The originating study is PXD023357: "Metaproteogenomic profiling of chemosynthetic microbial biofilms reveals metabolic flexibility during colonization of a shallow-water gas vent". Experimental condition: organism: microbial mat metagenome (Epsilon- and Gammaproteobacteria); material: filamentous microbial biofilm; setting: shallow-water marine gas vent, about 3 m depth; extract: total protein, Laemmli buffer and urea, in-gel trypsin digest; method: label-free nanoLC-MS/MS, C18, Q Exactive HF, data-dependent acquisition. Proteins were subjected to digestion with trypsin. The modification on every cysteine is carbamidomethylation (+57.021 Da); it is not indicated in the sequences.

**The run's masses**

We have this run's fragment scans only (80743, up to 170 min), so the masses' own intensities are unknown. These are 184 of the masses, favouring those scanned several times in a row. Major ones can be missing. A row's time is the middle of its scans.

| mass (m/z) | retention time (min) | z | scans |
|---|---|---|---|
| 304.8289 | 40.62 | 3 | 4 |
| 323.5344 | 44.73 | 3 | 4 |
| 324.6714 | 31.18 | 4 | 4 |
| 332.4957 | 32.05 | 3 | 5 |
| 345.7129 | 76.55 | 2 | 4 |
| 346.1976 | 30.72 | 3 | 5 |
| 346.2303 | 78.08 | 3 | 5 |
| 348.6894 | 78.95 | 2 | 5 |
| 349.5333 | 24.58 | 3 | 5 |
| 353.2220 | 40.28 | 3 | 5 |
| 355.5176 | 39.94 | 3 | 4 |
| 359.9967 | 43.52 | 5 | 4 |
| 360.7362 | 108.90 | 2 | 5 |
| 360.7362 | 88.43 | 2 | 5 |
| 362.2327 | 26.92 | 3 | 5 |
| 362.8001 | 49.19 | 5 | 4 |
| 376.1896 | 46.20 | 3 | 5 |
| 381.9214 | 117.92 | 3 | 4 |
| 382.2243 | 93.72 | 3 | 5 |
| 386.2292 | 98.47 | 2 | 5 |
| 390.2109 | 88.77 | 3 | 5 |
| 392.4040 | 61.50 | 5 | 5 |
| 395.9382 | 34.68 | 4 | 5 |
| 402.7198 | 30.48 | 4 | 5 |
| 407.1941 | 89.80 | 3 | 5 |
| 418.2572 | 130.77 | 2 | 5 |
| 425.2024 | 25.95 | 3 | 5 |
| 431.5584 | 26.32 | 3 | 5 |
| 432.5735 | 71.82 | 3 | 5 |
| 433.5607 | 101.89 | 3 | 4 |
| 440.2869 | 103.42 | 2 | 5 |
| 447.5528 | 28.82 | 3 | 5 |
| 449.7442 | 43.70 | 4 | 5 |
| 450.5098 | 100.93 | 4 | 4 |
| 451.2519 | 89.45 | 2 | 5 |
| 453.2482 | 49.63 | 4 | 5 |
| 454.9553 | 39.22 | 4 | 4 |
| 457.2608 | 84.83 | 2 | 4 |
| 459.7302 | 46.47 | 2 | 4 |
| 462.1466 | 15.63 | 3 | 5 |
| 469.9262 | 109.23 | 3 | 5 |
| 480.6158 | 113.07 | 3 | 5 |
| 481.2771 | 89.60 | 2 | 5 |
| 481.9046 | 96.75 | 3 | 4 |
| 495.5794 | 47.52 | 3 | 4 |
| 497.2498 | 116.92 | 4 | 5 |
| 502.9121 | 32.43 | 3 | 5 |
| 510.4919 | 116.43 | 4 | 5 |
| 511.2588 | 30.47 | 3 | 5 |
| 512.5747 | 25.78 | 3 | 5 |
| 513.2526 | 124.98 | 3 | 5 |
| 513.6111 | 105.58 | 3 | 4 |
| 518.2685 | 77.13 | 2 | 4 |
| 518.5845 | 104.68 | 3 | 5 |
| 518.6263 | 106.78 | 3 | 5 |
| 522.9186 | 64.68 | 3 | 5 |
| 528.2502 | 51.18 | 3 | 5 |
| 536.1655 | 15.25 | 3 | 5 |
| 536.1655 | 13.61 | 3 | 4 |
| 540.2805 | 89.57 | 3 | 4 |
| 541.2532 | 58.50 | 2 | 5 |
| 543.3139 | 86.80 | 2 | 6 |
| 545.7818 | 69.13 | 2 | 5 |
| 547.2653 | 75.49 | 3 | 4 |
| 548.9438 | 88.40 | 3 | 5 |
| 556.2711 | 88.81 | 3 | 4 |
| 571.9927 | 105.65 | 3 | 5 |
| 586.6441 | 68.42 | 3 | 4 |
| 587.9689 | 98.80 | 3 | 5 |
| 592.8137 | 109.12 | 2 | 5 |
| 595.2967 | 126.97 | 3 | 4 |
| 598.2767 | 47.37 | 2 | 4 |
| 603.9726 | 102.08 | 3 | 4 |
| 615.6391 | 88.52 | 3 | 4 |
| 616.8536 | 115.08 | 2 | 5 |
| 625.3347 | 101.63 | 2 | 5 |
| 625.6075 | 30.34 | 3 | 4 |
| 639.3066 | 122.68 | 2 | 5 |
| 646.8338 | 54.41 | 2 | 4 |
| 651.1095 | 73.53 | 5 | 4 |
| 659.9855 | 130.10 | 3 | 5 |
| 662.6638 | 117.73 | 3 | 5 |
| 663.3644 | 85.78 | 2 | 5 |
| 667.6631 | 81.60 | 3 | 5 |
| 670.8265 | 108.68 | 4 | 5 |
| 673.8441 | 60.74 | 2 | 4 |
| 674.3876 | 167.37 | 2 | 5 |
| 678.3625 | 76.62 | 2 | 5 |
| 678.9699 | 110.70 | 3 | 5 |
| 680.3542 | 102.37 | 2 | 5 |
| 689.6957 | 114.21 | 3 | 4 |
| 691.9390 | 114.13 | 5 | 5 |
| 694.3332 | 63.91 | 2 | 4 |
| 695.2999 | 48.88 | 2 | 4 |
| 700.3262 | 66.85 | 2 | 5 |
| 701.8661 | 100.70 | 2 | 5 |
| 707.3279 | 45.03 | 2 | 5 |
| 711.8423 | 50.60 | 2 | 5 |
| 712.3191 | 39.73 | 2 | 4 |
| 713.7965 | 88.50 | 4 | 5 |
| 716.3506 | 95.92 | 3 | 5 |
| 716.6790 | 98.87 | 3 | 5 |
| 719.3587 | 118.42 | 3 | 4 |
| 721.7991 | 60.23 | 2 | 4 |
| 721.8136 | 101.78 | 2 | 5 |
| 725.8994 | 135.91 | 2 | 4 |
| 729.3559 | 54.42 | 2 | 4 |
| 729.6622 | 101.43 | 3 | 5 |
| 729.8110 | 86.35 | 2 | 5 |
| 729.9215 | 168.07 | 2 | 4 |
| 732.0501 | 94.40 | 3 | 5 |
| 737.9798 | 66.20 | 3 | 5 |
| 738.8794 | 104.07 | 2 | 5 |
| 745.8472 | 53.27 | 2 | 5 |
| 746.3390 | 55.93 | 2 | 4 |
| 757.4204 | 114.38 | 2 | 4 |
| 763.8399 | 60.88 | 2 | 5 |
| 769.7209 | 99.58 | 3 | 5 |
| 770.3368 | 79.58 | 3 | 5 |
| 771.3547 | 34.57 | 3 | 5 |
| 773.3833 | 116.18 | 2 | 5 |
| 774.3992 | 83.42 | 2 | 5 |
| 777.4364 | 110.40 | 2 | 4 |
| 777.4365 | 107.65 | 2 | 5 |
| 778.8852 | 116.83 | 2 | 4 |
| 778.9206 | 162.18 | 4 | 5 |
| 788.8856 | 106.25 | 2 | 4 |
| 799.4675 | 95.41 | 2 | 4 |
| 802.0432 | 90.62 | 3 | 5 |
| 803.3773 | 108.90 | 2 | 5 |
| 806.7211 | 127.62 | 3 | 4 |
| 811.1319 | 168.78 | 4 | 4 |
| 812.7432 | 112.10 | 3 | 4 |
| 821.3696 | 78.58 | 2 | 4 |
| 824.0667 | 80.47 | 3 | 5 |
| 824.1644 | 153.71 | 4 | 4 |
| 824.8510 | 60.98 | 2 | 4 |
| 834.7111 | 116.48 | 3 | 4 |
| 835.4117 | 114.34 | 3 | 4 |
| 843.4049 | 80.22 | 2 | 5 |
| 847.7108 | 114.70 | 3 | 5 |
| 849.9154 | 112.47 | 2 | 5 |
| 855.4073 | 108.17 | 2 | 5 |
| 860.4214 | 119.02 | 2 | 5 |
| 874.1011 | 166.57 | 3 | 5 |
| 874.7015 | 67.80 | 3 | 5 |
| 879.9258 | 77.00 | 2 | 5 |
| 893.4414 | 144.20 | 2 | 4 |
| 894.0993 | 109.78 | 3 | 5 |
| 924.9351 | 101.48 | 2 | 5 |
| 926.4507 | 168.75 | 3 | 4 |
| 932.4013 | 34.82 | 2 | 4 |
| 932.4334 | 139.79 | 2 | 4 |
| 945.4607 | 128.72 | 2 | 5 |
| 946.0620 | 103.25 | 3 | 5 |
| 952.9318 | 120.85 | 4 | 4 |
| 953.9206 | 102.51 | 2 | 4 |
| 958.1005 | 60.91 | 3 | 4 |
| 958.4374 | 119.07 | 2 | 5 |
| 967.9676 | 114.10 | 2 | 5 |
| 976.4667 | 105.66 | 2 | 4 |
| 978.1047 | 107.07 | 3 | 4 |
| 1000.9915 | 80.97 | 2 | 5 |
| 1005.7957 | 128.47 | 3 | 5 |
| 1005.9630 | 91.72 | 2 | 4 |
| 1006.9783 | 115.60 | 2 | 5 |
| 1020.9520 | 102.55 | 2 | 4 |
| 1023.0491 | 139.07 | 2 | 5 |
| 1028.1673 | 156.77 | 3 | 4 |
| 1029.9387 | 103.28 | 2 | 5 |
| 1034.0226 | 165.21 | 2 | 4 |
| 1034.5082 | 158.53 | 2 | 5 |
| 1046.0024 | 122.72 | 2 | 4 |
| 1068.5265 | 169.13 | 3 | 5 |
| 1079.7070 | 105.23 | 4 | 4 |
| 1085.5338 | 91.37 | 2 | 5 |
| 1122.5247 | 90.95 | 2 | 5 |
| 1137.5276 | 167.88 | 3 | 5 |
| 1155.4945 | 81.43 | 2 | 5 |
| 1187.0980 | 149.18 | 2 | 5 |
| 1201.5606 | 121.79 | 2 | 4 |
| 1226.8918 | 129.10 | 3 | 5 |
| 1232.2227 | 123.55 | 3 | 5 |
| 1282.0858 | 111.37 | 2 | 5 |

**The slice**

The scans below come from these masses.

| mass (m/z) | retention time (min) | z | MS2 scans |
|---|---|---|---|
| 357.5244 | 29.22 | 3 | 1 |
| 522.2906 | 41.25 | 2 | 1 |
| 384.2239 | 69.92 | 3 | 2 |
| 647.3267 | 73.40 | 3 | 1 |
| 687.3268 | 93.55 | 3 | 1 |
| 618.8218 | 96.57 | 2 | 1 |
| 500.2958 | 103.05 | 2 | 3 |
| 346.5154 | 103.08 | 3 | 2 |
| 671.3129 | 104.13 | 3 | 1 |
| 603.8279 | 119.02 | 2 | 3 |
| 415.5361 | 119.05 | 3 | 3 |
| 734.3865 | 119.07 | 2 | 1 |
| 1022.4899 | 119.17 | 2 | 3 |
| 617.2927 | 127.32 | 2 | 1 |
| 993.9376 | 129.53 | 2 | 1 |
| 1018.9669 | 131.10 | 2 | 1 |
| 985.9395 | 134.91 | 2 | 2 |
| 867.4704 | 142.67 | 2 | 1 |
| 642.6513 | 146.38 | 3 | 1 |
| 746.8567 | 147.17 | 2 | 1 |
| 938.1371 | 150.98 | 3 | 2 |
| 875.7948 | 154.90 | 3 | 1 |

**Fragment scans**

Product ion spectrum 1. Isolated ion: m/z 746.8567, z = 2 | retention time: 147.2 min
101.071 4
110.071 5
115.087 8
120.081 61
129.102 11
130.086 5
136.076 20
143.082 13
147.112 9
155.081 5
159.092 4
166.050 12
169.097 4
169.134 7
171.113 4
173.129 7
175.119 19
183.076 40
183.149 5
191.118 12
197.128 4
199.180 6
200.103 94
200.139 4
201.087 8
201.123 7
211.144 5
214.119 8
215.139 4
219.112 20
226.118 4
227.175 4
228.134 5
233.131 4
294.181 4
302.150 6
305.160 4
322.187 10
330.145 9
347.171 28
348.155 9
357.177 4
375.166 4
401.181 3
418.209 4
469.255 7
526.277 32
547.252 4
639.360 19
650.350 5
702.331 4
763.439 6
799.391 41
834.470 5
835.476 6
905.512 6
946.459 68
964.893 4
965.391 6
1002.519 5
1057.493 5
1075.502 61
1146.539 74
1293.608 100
Best match: AQFAEFCIGFFR
Conf.: 99%
Matched peaks: [(1293.608, "y10+"), (200.103, "b2+"), (1146.539, "y9+"), (946.459, "y7+"), (120.081, "F immonium"), (1075.502, "y8+"), (799.391, "y6+"), (183.076, "b2-NH3+"), (526.277, "y4+"), (347.171, "b3+"), (219.112, "int FA"), (175.119, "y1+"), (639.360, "y5+"), (191.118, "int FA-CO"), (322.187, "y2+"), (348.155, "int FAE"), (330.145, "b3-NH3+"), (201.087, "int AE"), (469.255, "y3+"), (1057.493, "y8-H2O+"), (101.071, "Q immonium"), (702.331, "y11-H2O++"), (418.209, "b4+"), (171.113, "int IG"), (305.160, "y2-NH3+"), (547.252, "b5+"), (401.181, "b4-NH3+")]

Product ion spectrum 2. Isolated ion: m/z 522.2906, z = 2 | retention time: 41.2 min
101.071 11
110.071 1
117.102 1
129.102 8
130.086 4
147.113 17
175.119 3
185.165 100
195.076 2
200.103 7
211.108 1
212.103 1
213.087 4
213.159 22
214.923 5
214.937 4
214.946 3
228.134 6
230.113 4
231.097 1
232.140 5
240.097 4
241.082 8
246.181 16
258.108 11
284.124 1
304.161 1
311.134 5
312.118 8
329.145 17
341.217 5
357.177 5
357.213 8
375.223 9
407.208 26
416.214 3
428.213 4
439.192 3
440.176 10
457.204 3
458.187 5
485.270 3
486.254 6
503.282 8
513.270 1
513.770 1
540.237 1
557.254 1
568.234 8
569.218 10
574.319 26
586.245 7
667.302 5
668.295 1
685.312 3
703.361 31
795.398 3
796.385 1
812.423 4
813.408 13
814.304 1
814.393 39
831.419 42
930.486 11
Best match: LVQEAQEVK
Conf.: 99%
Matched peaks: [(185.165, "a2+"), (831.419, "y7+"), (814.393, "y7-NH3+"), (703.361, "y6+"), (574.319, "y5+"), (407.208, "y7-H2O++"), (213.159, "b2+"), (329.145, "int QEA"), (147.113, "y1+"), (246.181, "y2+"), (813.408, "y7-H2O+"), (258.108, "int QE"), (930.486, "y8+"), (101.071, "Q immonium"), (375.223, "y3+"), (357.213, "y3-H2O+"), (129.102, "y1-H2O+"), (503.282, "y4+"), (200.103, "int AQ"), (228.134, "int VQ"), (486.254, "y4-NH3+"), (311.134, "int QEA-H2O"), (458.187, "int EAQE"), (357.177, "int VQE"), (341.217, "b3+"), (130.086, "y1-NH3+"), (230.113, "int QE-CO"), (240.097, "int QE-H2O"), (428.213, "int VQEA"), (485.270, "y4-H2O+"), (457.204, "int QEAQ"), (416.214, "y7++")]

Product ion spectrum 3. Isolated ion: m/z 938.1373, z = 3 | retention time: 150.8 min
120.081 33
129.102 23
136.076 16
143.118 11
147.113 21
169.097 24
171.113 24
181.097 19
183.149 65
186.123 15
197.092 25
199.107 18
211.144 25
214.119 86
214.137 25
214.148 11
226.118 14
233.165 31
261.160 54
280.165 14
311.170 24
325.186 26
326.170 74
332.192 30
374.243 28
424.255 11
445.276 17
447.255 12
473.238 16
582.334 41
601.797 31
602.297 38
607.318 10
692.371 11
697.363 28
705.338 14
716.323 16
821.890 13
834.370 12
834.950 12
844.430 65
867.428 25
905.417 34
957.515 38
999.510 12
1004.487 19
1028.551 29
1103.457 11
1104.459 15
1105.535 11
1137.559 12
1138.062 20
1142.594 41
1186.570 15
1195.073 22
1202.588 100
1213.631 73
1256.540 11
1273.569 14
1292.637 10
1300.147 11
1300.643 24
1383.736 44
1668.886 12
Best match: VNPIDFENSEGNLGIANAIFDHLGQK
Conf.: 99%
Matched peaks: [(214.119, "b2+"), (326.170, "int PID"), (1213.631, "y11+"), (183.149, "int PI-CO"), (844.430, "y7+"), (261.160, "int IF"), (1383.736, "y13+"), (1142.594, "y10+"), (582.334, "y5+"), (957.515, "y8+"), (120.081, "F immonium"), (233.165, "int IF-CO"), (332.192, "y3+"), (1028.551, "y9+"), (697.363, "y6+"), (325.186, "int NPI"), (211.144, "int PI"), (197.092, "b2-NH3+"), (311.170, "b3+"), (1300.643, "y24++ isotope"), (171.113, "int LG"), (129.102, "y1-H2O+"), (1195.073, "y22++"), (147.113, "y1+"), (1138.062, "y21++ isotope"), (445.276, "y4+"), (716.323, "int PIDFEN"), (473.238, "int PIDF"), (1186.570, "y22-NH3++"), (186.123, "a2+"), (999.510, "y19++"), (1137.559, "y21++"), (1300.147, "y24++"), (692.371, "y13++"), (424.255, "b4+"), (143.118, "int LG-CO"), (607.318, "y11++")]

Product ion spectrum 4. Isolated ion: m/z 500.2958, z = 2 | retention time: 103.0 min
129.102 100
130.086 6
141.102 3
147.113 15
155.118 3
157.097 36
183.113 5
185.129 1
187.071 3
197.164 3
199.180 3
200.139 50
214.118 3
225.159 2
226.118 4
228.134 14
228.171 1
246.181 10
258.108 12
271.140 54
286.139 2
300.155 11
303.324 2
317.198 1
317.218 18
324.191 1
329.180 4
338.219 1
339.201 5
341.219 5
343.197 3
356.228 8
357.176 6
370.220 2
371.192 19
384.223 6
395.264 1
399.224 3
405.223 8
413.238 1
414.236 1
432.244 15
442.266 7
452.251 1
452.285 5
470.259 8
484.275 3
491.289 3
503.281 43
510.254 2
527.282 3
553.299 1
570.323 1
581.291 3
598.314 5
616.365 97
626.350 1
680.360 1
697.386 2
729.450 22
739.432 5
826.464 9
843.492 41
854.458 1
Best match: GVNILADAVK
Conf.: 99%
Matched peaks: [(129.102, "a2+"), (616.365, "y6+"), (271.140, "b3+"), (200.139, "int NI-CO"), (503.281, "y5+"), (843.492, "y8+"), (157.097, "b2+"), (729.450, "y7+"), (371.192, "int LADA"), (317.218, "y3+"), (147.113, "y1+"), (432.244, "y4+"), (228.134, "int NI"), (258.108, "int ADA"), (300.155, "int LAD"), (246.181, "y2+"), (826.464, "y8-NH3+"), (356.228, "a4+"), (357.176, "int ADAV"), (384.223, "b4+"), (130.086, "y1-NH3+"), (341.219, "int NIL"), (214.118, "int VN"), (491.289, "parent-H2O++"), (187.071, "int AD"), (286.139, "int DAV"), (414.236, "y4-H2O+"), (413.238, "int ILAD"), (185.129, "int LA"), (228.171, "y2-H2O+")]

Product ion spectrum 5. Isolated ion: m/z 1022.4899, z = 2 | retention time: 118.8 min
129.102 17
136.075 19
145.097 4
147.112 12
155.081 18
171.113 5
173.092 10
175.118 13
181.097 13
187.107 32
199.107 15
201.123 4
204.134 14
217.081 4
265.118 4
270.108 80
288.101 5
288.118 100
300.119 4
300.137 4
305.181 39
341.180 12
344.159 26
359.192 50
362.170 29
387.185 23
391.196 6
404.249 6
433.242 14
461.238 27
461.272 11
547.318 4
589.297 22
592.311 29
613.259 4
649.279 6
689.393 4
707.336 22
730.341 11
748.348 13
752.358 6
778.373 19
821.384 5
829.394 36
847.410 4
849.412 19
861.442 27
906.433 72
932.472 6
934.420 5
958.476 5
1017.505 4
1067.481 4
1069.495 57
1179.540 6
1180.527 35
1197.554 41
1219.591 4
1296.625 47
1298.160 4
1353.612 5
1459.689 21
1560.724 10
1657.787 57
Best match: ATDVPTYVQYGAADMGVTGK
Conf.: 99%
Matched peaks: [(288.118, "b3+"), (270.108, "b3-H2O+"), (906.433, "y10+"), (1657.787, "y16+"), (1069.495, "y11+"), (359.192, "a4+"), (1296.625, "y13+"), (1197.554, "y12+"), (305.181, "y3+"), (829.394, "y16++"), (1180.527, "y12-NH3+"), (187.107, "y2-NH3+"), (362.170, "int PTY"), (592.311, "y6+"), (461.238, "int VPTY"), (344.159, "int PTY-H2O"), (387.185, "b4+"), (707.336, "y7+"), (589.297, "int PTYVQ"), (1459.689, "y14+"), (849.412, "y9+"), (778.373, "y8+"), (136.075, "Y immonium"), (155.081, "b2-H2O+"), (129.102, "y1-H2O+"), (199.107, "int PT"), (204.134, "y2+"), (181.097, "int PT-H2O"), (748.348, "b7+"), (147.112, "y1+"), (730.341, "y14++"), (461.272, "y5+"), (173.092, "b2+"), (1560.724, "y15+"), (404.249, "y4+"), (1179.540, "y12-H2O+"), (752.358, "int PTYVQY"), (391.196, "int YVQ"), (171.113, "int PT-CO"), (201.123, "int VT"), (145.097, "a2+"), (265.118, "int TY"), (847.410, "b8+"), (217.081, "int TD")]

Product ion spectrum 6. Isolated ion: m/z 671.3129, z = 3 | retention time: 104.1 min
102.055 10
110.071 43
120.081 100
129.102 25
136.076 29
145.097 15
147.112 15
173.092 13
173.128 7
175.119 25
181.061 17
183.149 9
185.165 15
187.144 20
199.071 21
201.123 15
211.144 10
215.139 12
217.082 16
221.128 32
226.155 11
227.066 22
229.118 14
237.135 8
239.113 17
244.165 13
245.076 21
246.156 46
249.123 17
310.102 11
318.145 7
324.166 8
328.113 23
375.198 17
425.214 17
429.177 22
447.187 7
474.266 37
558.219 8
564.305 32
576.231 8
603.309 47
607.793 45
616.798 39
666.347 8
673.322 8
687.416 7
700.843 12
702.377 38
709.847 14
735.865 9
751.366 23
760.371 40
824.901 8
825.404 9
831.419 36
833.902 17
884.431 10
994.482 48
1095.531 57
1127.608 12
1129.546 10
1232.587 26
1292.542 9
Best match: EDTFTSVHTYEVEVEAR
Conf.: 99%
Matched peaks: [(120.081, "F immonium"), (1095.531, "y9+"), (994.482, "y8+"), (603.309, "y5+"), (246.156, "y2+"), (607.793, "y10-H2O++"), (110.071, "H immonium"), (760.371, "y13++"), (616.798, "y10++"), (702.377, "y6+"), (474.266, "y4+"), (831.419, "y7+"), (221.128, "int TF-CO"), (136.076, "Y immonium"), (1232.587, "y10+"), (175.119, "y1+"), (328.113, "b3-H2O+"), (751.366, "y13-H2O++"), (227.066, "b2-H2O+"), (245.076, "b2+"), (833.902, "y14++"), (249.123, "int TF"), (239.113, "int HT"), (375.198, "y3+"), (425.214, "int TSVH"), (217.082, "a2+"), (201.123, "int EV-CO"), (229.118, "int EV"), (709.847, "y12++"), (700.843, "y12-H2O++"), (102.055, "a1+"), (884.431, "y15++"), (1292.542, "b11-H2O+"), (825.404, "y14-H2O++ isotope"), (237.135, "int VH"), (324.166, "int SVH"), (576.231, "b5-H2O+"), (824.901, "y14-H2O++")]

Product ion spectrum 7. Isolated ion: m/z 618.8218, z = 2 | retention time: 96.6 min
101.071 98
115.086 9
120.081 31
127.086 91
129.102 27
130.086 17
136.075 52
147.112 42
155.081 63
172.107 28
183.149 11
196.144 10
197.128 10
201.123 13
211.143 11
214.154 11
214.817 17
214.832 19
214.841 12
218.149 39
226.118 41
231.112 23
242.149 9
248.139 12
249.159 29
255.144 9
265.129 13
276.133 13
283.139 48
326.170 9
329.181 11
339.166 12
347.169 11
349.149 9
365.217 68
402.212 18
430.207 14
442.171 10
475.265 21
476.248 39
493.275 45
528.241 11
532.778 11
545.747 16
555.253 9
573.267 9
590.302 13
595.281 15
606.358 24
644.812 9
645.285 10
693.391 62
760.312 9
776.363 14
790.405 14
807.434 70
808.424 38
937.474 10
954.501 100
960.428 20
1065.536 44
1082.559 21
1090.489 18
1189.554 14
Best match: GPQFNSIQFAK
Conf.: 99%
Matched peaks: [(954.501, "y8+"), (101.071, "Q immonium"), (127.086, "a2+"), (807.434, "y7+"), (365.217, "y3+"), (155.081, "b2+"), (693.391, "y6+"), (283.139, "b3+"), (493.275, "y4+"), (1065.536, "y9-NH3+"), (147.112, "y1+"), (226.118, "int PQ"), (218.149, "y2+"), (476.248, "y4-NH3+"), (120.081, "F immonium"), (129.102, "y1-H2O+"), (606.358, "y5+"), (475.265, "y4-H2O+"), (1082.559, "y9+"), (402.212, "a4+"), (130.086, "y1-NH3+"), (790.405, "y7-NH3+"), (430.207, "b4+"), (201.123, "y2-NH3+"), (265.129, "b3-H2O+"), (276.133, "int QF"), (248.139, "int QF-CO"), (329.181, "int SIQ"), (532.778, "y9-H2O++"), (214.154, "int IQ-CO"), (347.169, "int QFA"), (937.474, "y8-NH3+"), (242.149, "int IQ"), (349.149, "int FNS"), (255.144, "a3+")]

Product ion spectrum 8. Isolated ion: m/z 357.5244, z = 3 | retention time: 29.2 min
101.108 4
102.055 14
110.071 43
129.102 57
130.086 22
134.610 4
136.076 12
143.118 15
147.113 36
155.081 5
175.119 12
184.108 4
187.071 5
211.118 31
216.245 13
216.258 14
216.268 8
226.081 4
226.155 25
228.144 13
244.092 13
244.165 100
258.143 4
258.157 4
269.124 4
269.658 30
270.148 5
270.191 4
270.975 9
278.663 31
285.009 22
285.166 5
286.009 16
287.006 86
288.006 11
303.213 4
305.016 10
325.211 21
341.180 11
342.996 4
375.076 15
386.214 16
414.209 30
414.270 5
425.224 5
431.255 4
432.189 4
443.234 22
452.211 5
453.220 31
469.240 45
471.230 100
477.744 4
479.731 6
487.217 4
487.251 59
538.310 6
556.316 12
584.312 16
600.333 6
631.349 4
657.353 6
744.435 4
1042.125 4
Best match: ARGEGLENPK
Conf.: 99%
Matched peaks: [(471.230, "b5+"), (244.165, "y2+"), (487.251, "y4+"), (129.102, "y1-H2O+"), (469.240, "y4-H2O+"), (147.113, "y1+"), (211.118, "b2-NH3+"), (453.220, "b5-H2O+"), (414.209, "b4+"), (226.155, "y2-H2O+"), (130.086, "y1-NH3+"), (443.234, "a5+"), (386.214, "a4+"), (584.312, "b6+"), (102.055, "E immonium"), (244.092, "int EN"), (228.144, "b2+"), (556.316, "a6+"), (341.180, "y3-NH3+"), (600.333, "y5+"), (657.353, "y6+"), (285.166, "b3+"), (187.071, "int GE"), (226.081, "int EN-H2O"), (101.108, "K immonium")]

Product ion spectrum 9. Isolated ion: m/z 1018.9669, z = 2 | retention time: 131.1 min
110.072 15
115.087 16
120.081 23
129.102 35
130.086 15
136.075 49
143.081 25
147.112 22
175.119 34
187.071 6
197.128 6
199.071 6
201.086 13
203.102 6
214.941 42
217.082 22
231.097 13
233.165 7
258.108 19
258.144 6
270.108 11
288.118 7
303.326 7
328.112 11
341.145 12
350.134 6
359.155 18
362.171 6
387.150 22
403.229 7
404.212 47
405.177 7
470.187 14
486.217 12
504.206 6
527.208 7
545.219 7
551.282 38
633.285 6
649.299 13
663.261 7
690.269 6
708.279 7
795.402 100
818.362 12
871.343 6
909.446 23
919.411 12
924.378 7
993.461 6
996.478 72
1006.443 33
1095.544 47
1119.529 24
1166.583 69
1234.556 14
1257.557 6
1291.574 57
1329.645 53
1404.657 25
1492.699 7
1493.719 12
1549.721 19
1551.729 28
Best match: AADTEGYYAVSNPFFGAEK
Conf.: 99%
Matched peaks: [(795.402, "y7+"), (996.478, "y9+"), (1166.583, "y11+"), (1329.645, "y12+"), (136.075, "Y immonium"), (404.212, "y4+"), (1095.544, "y10+"), (551.282, "y5+"), (129.102, "y1-H2O+"), (143.081, "b2+"), (909.446, "y8+"), (120.081, "F immonium"), (217.082, "int DT"), (147.112, "y1+"), (258.108, "b3+"), (1549.721, "y14+"), (359.155, "b4+"), (115.087, "a2+"), (130.086, "y1-NH3+"), (470.187, "b5-H2O+"), (649.299, "int PFFGAE"), (231.097, "int TE"), (201.086, "int AE"), (341.145, "b4-H2O+"), (270.108, "int ADT-H2O"), (288.118, "int ADT"), (545.219, "b6+"), (924.378, "b9-H2O+"), (1492.699, "y13+"), (708.279, "b7+"), (527.208, "b6-H2O+"), (405.177, "int FGAE"), (258.144, "y2-H2O+"), (199.071, "int DT-H2O"), (203.102, "int TE-CO"), (187.071, "int AD"), (871.343, "b8+"), (690.269, "b7-H2O+"), (350.134, "int EGY")]

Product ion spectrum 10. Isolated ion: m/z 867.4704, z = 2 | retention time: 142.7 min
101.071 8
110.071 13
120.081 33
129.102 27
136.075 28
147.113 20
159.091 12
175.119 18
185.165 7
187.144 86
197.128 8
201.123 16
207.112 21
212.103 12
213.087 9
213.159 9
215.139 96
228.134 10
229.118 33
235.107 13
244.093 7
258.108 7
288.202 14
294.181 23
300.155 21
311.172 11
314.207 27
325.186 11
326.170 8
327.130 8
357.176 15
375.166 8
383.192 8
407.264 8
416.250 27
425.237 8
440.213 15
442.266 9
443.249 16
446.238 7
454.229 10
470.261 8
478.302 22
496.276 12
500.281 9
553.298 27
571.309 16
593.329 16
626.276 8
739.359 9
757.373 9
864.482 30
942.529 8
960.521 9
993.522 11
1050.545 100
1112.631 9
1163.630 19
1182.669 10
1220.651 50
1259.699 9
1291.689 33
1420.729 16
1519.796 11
Best match: TIVEAGIGEGTIDAIFK
Conf.: 99%
Matched peaks: [(1050.545, "y10+"), (215.139, "b2+"), (187.144, "a2+"), (1220.651, "y12+"), (120.081, "F immonium"), (1291.689, "y13+"), (229.118, "int VE"), (864.482, "y8+"), (314.207, "b3+"), (553.298, "b6-H2O+"), (129.102, "y1-H2O+"), (294.181, "y2+"), (478.302, "y4+"), (300.155, "int VEA"), (147.113, "y1+"), (1163.630, "y11+"), (1420.729, "y14+"), (443.249, "b4+"), (593.329, "y5+"), (571.309, "b6+"), (201.123, "int VE-CO"), (357.176, "int VEAG"), (496.276, "b5-H2O+"), (1519.796, "y15+"), (993.522, "y9+"), (228.134, "int GIG"), (213.159, "int IV"), (425.237, "b4-H2O+"), (407.264, "y3+"), (197.128, "b2-H2O+"), (258.108, "int EAG"), (185.165, "int IV-CO"), (244.093, "int GEG")]

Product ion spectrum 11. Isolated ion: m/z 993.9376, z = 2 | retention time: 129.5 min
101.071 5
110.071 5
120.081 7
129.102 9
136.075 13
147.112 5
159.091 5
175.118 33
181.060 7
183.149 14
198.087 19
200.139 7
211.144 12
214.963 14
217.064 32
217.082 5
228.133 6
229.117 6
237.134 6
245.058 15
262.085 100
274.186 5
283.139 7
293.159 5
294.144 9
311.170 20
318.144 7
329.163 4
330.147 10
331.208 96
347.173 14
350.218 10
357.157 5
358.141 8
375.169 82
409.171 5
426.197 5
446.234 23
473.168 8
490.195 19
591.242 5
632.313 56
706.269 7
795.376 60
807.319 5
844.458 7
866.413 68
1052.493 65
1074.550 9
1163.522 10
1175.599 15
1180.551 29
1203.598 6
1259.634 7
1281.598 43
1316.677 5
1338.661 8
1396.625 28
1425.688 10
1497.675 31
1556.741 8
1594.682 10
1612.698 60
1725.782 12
Best match: M(+15.99)NIDTDTQWAYWDGVR
Conf.: 99%
Matched peaks: [(262.085, "b2+"), (331.208, "y3+"), (375.169, "b3+"), (866.413, "y7+"), (1052.493, "y8+"), (795.376, "y6+"), (1612.698, "y13+"), (632.313, "y5+"), (1281.598, "y10+"), (175.118, "y1+"), (1497.675, "y12+"), (1180.551, "y9+"), (1396.625, "y11+"), (446.234, "y4+"), (311.170, "b3-CH4SO+"), (198.087, "b2-CH4SO+"), (490.195, "b4+"), (245.058, "b2-NH3+"), (347.173, "a3+"), (136.075, "Y immonium"), (1725.782, "y14+"), (1163.522, "y9-NH3+"), (1594.682, "y13-H2O+"), (358.141, "b3-NH3+"), (473.168, "b4-NH3+"), (200.139, "int NI-CO"), (706.269, "b6+"), (228.133, "int NI"), (229.117, "int ID"), (591.242, "b5+"), (159.091, "W immonium"), (426.197, "b4-CH4SO+"), (217.082, "int DT"), (807.319, "b7+"), (101.071, "Q immonium"), (274.186, "y2+"), (357.157, "b3-H2O+")]

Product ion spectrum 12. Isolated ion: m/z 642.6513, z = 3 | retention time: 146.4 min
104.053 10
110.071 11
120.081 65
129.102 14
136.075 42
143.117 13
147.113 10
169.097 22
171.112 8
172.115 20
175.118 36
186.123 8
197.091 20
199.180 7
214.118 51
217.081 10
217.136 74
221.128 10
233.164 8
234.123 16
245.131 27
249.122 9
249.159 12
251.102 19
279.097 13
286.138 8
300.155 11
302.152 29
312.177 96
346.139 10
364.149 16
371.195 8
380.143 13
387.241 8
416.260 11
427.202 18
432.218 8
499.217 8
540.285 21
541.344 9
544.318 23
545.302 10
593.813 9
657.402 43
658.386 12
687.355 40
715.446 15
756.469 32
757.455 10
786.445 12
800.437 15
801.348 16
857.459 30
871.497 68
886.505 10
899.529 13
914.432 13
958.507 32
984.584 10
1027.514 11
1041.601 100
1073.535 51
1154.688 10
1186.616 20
Best match: VNFTDYLDTGIFLDHR
Conf.: 99%
Matched peaks: [(312.177, "y2+"), (120.081, "F immonium"), (214.118, "b2+"), (1073.535, "y9+"), (136.075, "Y immonium"), (687.355, "y5+"), (175.118, "y1+"), (958.507, "y8+"), (857.459, "y7+"), (540.285, "y4+"), (1186.616, "y10+"), (197.091, "b2-NH3+"), (251.102, "int DY-CO"), (427.202, "y3+"), (364.149, "int FTD"), (800.437, "y6+"), (279.097, "int DY"), (380.143, "int TDY"), (143.117, "int GI-CO"), (110.071, "H immonium"), (221.128, "int FT-CO"), (346.139, "int FTD-H2O"), (217.081, "int TD"), (249.122, "int FT"), (593.813, "y10++"), (171.112, "int GI"), (186.123, "a2+")]
Looks chimeric with: RQDGNTGAILIQLLEQR, charge 3, m/z 642.36; its peaks: y3+ 432.218, y4+ 545.302, y5+ 658.386, y6+ 786.445, y7+ 899.529

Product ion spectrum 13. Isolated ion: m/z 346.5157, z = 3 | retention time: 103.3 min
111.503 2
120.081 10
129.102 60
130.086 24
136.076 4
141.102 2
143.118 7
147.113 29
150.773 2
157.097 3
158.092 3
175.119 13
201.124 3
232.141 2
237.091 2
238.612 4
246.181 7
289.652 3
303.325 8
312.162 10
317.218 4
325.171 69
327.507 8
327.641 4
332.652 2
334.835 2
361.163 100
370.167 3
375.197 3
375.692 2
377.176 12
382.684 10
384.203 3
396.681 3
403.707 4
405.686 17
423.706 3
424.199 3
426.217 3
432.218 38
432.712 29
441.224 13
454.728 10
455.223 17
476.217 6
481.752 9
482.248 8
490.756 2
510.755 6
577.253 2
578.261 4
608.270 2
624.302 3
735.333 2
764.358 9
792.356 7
Against scan 4, this peptide measures about 37.95 Da heavier. The peaks in common include that scan's b2+, y1+, y2+ and y3+.
Best match: GVNILADAVK, carrying a calcium ion in place of two protons (+37.947 Da) at an undetermined site
Conf.: 90%
Matched peaks: [(129.102, "a2+"), (432.218, "y8-H2O++"), (147.113, "y1+"), (432.712, "y8-NH3++"), (130.086, "y1-NH3+"), (441.224, "y8++"), (481.752, "y9-H2O++"), (764.358, "a8+"), (482.248, "y9-NH3++"), (327.507, "y9+++"), (792.356, "b8+"), (246.181, "y2+"), (317.218, "y3+"), (157.097, "b2+"), (384.203, "y7++"), (375.197, "y7-H2O++"), (490.756, "y9++"), (375.692, "y7-NH3++")]

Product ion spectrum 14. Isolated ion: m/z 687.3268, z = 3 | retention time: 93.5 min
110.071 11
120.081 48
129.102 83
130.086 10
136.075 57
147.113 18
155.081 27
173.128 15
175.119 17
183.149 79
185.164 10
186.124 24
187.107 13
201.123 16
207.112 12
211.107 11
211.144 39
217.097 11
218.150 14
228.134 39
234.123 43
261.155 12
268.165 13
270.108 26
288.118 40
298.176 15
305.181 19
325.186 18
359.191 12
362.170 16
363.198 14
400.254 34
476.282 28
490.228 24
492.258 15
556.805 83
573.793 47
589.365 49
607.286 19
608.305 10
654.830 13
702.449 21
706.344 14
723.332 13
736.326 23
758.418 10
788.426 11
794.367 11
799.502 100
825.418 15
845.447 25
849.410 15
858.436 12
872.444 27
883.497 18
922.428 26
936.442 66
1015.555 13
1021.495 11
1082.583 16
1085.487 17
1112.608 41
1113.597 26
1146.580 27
Relative to scan 5, this peptide measures about 15.99 Da heavier. Recurring here: that scan's b3+, y1+ and y3+. Moved by the same mass: that scan's y6+ to 608.305, y7+ to 723.332, y8+ to 794.367, y10+ to 922.428, y11+ to 1085.487.
Best match: ATDVPTYVQYGAADM(+15.99)GVTGK
Conf.: 90%
Matched peaks: [(129.102, "y1-H2O+"), (136.075, "Y immonium"), (288.118, "b3+"), (155.081, "b2-H2O+"), (922.428, "y10+"), (270.108, "b3-H2O+"), (186.124, "y2-H2O+"), (305.181, "y3+"), (147.113, "y1+"), (1085.487, "y11+"), (362.170, "y7++"), (723.332, "y7+"), (187.107, "y2-NH3+"), (1021.495, "y11-CH4SO+"), (794.367, "y8+"), (130.086, "y1-NH3+"), (608.305, "y6+")]

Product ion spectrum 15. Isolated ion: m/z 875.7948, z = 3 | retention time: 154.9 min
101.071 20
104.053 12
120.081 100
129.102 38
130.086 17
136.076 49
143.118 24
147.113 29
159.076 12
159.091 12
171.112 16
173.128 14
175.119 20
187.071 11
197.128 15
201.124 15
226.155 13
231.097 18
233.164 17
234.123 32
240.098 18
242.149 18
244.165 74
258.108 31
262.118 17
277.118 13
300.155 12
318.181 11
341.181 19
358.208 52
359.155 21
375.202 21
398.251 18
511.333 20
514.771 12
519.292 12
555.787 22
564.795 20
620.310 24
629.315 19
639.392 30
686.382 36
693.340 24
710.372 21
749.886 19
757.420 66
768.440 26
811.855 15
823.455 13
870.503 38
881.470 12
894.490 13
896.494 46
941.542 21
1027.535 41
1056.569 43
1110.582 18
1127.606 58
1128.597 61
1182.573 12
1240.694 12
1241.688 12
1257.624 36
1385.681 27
Best match: RLQIQEQMTEQIADAIANTINPK
Conf.: 99%
Matched peaks: [(244.165, "y2+"), (757.420, "y7+"), (1127.606, "y11+"), (358.208, "y3+"), (896.494, "b7+"), (1056.569, "y10+"), (1027.535, "b8+"), (870.503, "y8+"), (129.102, "y1-H2O+"), (1257.624, "b10+"), (686.382, "y6+"), (258.108, "int QE"), (639.392, "b5+"), (147.113, "y1+"), (1385.681, "b11+"), (768.440, "b6+"), (693.340, "b11++"), (620.310, "b10-H2O++"), (555.787, "b9-H2O++"), (941.542, "y9+"), (359.155, "int TEQ"), (101.071, "Q immonium"), (564.795, "b9++"), (511.333, "b4+"), (341.181, "y3-NH3+"), (749.886, "b12++"), (629.315, "b10++"), (240.098, "int QE-H2O"), (398.251, "b3+"), (242.149, "int LQ"), (231.097, "int TE"), (130.086, "y1-NH3+"), (226.155, "y2-H2O+"), (300.155, "int IAD"), (1241.688, "y12+ isotope"), (1240.694, "y12+"), (104.053, "M immonium"), (159.076, "int AD-CO"), (187.071, "int AD")]

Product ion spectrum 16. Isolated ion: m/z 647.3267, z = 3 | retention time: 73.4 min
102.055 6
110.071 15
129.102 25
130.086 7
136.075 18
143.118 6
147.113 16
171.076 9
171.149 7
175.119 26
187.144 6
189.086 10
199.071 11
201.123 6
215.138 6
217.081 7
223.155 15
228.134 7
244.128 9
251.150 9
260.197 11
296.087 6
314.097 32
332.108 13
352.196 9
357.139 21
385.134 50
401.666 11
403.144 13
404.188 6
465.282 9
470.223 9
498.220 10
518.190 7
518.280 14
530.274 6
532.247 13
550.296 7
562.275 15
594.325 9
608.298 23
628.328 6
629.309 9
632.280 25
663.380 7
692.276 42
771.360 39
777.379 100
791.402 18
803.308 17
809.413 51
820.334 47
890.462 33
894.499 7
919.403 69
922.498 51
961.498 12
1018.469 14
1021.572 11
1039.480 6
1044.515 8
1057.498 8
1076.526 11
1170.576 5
Best match: LTHIETNIVVQCQNDR
Conf.: 50%
Other candidates: ITHIETNIVVQCQNDR, 50%
Matched peaks (top candidate): [(919.403, "y7+"), (809.413, "b7+"), (922.498, "b8+"), (820.334, "y6+"), (692.276, "y5+"), (175.119, "y1+"), (791.402, "b7-H2O+"), (803.308, "y6-NH3+"), (110.071, "H immonium"), (1018.469, "y8+"), (532.247, "y4+"), (401.666, "y6-H2O++"), (1021.572, "b9+"), (594.325, "b5+"), (465.282, "b4+"), (352.196, "b3+"), (894.499, "a8+"), (404.188, "y3+"), (187.144, "a2+"), (102.055, "E immonium"), (215.138, "b2+")]
Looks chimeric with: ESDAIMQEELK, charge 2, m/z 646.81; its peaks: y1+ 147.113, b2+ 217.081, y2+ 260.197, b3+ 332.108, b4+ 403.144, y4+ 518.280, y6+ 777.379, y7+ 890.462, y8+ 961.498, y9+ 1076.526

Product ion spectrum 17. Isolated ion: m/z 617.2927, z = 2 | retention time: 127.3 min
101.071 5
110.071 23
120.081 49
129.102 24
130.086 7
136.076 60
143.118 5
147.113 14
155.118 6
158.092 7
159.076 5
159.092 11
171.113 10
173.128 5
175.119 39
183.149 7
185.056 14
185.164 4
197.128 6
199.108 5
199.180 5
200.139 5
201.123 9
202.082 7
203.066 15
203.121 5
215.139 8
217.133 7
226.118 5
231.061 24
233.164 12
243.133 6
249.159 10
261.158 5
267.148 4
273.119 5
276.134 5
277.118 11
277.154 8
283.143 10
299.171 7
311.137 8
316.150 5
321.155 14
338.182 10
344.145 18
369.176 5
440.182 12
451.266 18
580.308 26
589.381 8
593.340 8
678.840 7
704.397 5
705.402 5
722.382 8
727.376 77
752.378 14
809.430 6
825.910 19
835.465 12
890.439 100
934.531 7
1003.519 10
Best match: DDIYFEIYR
Conf.: 98%
Matched peaks: [(890.439, "y6+"), (727.376, "y5+"), (136.076, "Y immonium"), (120.081, "F immonium"), (175.119, "y1+"), (580.308, "y4+"), (231.061, "b2+"), (451.266, "y3+"), (344.145, "b3+"), (203.066, "a2+"), (321.155, "y2-NH3+"), (440.182, "int YFE"), (277.118, "int FE"), (1003.519, "y7+"), (338.182, "y2+"), (283.143, "int YF-CO"), (249.159, "int IY-CO"), (215.139, "int EI-CO"), (311.137, "int YF"), (277.154, "int IY"), (158.092, "y1-NH3+"), (243.133, "int EI"), (316.150, "a3+")]

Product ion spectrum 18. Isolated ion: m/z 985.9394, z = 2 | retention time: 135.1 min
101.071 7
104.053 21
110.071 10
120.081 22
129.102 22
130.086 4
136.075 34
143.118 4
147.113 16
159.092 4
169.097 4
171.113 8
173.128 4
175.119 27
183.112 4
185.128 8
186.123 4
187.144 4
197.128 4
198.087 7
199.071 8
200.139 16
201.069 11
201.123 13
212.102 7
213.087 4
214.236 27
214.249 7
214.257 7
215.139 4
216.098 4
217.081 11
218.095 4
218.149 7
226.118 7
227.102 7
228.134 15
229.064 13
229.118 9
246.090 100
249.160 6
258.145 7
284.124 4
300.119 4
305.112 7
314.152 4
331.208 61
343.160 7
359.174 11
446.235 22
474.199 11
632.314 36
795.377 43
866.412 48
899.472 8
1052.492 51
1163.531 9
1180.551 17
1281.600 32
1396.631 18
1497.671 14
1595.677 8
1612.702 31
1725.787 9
Against scan 11, this peptide measures about 16.00 Da lighter. Shared peaks include that scan's y7+, y8+, y9+, y10+, y11+, y12+, y13+ and y14+. Shifted by that mass: scan 11's b2+ to 246.090, b3+ to 359.174, b4+ to 474.199.
Best match: MNIDTDTQWAYWDGVR
Conf.: 99%
Matched peaks: [(246.090, "b2+"), (331.208, "y3+"), (1052.492, "y8+"), (866.412, "y7+"), (795.377, "y6+"), (632.314, "y5+"), (136.075, "Y immonium"), (1281.600, "y10+"), (1612.702, "y13+"), (175.119, "y1+"), (446.235, "y4+"), (104.053, "M immonium"), (1396.631, "y11+"), (1180.551, "y9+"), (200.139, "int NI-CO"), (228.134, "int NI"), (1497.671, "y12+"), (201.123, "int ID-CO"), (229.064, "b2-NH3+"), (359.174, "b3+"), (474.199, "b4+"), (217.081, "int DT"), (229.118, "int ID"), (1163.531, "y9-NH3+"), (1725.787, "y14+"), (1595.677, "y13-NH3+"), (199.071, "int DT-H2O"), (343.160, "int NID"), (101.071, "Q immonium"), (159.092, "W immonium"), (218.095, "a2+")]

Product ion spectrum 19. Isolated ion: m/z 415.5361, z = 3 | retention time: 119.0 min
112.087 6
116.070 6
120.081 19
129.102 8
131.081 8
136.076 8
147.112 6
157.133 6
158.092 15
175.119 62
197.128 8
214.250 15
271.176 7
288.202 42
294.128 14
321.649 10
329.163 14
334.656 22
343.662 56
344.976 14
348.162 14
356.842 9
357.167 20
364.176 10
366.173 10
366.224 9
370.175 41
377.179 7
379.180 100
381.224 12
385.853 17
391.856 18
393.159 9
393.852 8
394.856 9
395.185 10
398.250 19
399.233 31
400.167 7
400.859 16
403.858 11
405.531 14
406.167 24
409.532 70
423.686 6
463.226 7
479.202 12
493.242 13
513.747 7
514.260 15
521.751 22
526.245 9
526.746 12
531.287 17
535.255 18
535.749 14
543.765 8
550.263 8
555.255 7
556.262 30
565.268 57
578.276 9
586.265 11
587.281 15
Best match: ASTLGFVDQLR plus a calcium ion in place of two protons (+37.947 Da), site not determined
Conf.: 90%
Matched peaks: [(409.532, "parent-H2O+++"), (175.119, "y1+"), (288.202, "y2+"), (399.233, "y3-NH3+"), (334.656, "y5++"), (398.250, "y3-H2O+"), (120.081, "F immonium"), (535.255, "y9-NH3++"), (391.856, "y10+++"), (158.092, "y1-NH3+"), (587.281, "y10++"), (329.163, "y8+++"), (493.242, "y8++"), (578.276, "y10-H2O++"), (131.081, "a2+"), (543.765, "y9++"), (271.176, "y2-NH3+"), (112.087, "R-NH3 immonium")]

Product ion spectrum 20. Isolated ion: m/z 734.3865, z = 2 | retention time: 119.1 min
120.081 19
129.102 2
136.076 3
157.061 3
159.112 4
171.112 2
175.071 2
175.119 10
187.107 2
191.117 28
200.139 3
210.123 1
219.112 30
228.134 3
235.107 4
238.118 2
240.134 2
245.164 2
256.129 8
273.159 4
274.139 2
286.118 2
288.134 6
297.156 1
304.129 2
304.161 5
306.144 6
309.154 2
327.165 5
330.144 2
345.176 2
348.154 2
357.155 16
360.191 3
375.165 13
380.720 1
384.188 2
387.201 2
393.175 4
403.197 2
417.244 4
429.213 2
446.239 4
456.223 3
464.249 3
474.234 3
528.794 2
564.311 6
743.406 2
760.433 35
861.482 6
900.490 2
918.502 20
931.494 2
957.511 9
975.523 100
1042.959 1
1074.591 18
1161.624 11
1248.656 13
Best match: unknown

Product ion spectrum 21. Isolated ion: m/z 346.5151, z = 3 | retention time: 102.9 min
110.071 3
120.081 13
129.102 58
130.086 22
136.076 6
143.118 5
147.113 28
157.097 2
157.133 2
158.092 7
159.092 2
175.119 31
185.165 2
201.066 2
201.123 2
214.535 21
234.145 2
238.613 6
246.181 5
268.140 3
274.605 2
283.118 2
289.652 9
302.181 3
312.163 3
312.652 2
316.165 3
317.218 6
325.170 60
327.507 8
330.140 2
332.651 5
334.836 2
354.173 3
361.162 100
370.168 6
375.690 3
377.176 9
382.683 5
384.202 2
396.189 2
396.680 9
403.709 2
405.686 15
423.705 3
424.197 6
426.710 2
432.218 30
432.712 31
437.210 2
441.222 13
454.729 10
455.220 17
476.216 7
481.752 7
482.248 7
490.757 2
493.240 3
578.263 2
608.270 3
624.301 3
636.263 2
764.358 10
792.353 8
Same precursor as scan 13 and at about the same time. Shared peaks include scan 13's b8+, y1+, y2+, y3+, y7++, y8++, y9++ and y9+++.
Best match: GVNILADAVK + a calcium ion in place of two protons (+37.947 Da) (site open)
Conf.: 90%
Matched peaks: [(129.102, "a2+"), (432.712, "y8-NH3++"), (432.218, "y8-H2O++"), (147.113, "y1+"), (130.086, "y1-NH3+"), (441.222, "y8++"), (764.358, "a8+"), (792.353, "b8+"), (327.507, "y9+++"), (481.752, "y9-H2O++"), (482.248, "y9-NH3++"), (317.218, "y3+"), (246.181, "y2+"), (375.690, "y7-NH3++"), (490.757, "y9++"), (157.097, "b2+"), (384.202, "y7++")]

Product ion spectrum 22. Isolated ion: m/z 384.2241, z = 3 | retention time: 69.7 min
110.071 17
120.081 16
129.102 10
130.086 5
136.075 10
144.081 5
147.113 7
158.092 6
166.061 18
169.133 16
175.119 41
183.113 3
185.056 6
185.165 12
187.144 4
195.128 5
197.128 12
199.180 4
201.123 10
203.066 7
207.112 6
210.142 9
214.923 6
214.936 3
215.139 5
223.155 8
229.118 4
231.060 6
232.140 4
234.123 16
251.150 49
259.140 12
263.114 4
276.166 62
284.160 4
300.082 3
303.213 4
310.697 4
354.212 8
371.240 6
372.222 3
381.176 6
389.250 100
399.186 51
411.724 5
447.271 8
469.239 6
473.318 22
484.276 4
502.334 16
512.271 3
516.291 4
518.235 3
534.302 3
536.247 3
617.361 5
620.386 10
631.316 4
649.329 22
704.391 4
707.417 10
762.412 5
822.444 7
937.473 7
Best match: IHPVSDIITR
Conf.: 99%
Matched peaks: [(389.250, "y3+"), (276.166, "y2+"), (399.186, "int PVSD"), (251.150, "b2+"), (175.119, "y1+"), (649.329, "b6+"), (110.071, "H immonium"), (502.334, "y4+"), (169.133, "int PV-CO"), (259.140, "y2-NH3+"), (197.128, "int PV"), (201.123, "int DI-CO"), (447.271, "b4+"), (223.155, "a2+"), (203.066, "int SD"), (158.092, "y1-NH3+"), (371.240, "y3-H2O+"), (185.056, "int SD-H2O"), (762.412, "b7+"), (195.128, "y3++"), (617.361, "y5+"), (215.139, "int IT"), (187.144, "int IT-CO"), (229.118, "int DI"), (284.160, "int PVS"), (631.316, "b6-H2O+"), (516.291, "b5-H2O+"), (704.391, "y6+"), (372.222, "y3-NH3+"), (512.271, "int PVSDI"), (534.302, "b5+")]

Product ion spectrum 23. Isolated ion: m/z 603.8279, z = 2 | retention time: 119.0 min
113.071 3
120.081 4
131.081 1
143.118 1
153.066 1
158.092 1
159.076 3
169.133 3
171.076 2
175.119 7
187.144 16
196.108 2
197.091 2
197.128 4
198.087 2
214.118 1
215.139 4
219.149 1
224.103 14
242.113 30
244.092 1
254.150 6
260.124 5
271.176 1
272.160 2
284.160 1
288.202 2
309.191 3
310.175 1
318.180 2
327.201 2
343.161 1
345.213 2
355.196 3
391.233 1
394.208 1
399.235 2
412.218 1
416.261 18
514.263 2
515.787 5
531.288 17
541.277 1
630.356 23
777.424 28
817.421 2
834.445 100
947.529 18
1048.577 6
Best match: ASTLGFVDQLR
Conf.: 99%
Matched peaks: [(834.445, "y7+"), (242.113, "b3-H2O+"), (777.424, "y6+"), (630.356, "y5+"), (947.529, "y8+"), (416.261, "y3+"), (531.288, "y4+"), (187.144, "int TL-CO"), (175.119, "y1+"), (254.150, "int TLG-H2O"), (1048.577, "y9+"), (515.787, "y9-H2O++"), (260.124, "b3+"), (120.081, "F immonium"), (215.139, "int TL"), (197.128, "int TL-H2O"), (355.196, "b4-H2O+"), (159.076, "b2+"), (288.202, "y2+"), (318.180, "int LGF"), (272.160, "int TLG"), (817.421, "y7-NH3+"), (514.263, "y4-NH3+"), (399.235, "y3-NH3+"), (131.081, "a2+"), (271.176, "y2-NH3+"), (343.161, "int VDQ"), (412.218, "b5-H2O+"), (158.092, "y1-NH3+"), (244.092, "int DQ")]

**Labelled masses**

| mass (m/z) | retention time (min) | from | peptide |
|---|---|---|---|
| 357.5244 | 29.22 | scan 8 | ARGEGLENPK |
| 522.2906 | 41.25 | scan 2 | LVQEAQEVK |
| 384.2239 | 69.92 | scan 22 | IHPVSDIITR |
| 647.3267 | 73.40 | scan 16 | LTHIETNIVVQCQNDR (I or L uncertain) |
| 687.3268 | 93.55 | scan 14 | ATDVPTYVQYGAADM(+15.99)GVTGK |
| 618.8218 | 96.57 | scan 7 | GPQFNSIQFAK |
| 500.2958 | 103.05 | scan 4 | GVNILADAVK |
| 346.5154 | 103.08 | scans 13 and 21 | GVNILADAVK + a calcium ion in place of two protons (+37.947 Da) (site open) |
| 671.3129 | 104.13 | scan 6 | EDTFTSVHTYEVEVEAR |
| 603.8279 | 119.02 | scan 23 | ASTLGFVDQLR |
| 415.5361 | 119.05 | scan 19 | ASTLGFVDQLR with a calcium ion in place of two protons (+37.947 Da); the site is not settled |
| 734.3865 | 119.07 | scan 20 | unknown |
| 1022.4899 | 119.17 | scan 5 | ATDVPTYVQYGAADMGVTGK |
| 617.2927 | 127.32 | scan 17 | DDIYFEIYR |
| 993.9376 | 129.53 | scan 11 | M(+15.99)NIDTDTQWAYWDGVR |
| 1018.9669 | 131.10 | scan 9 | AADTEGYYAVSNPFFGAEK |
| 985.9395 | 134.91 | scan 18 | MNIDTDTQWAYWDGVR |
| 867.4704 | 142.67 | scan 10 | TIVEAGIGEGTIDAIFK |
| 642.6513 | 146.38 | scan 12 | VNFTDYLDTGIFLDHR |
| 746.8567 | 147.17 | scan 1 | AQFAEFCIGFFR |
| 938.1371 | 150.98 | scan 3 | VNPIDFENSEGNLGIANAIFDHLGQK |
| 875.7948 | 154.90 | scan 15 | RLQIQEQMTEQIADAIANTINPK |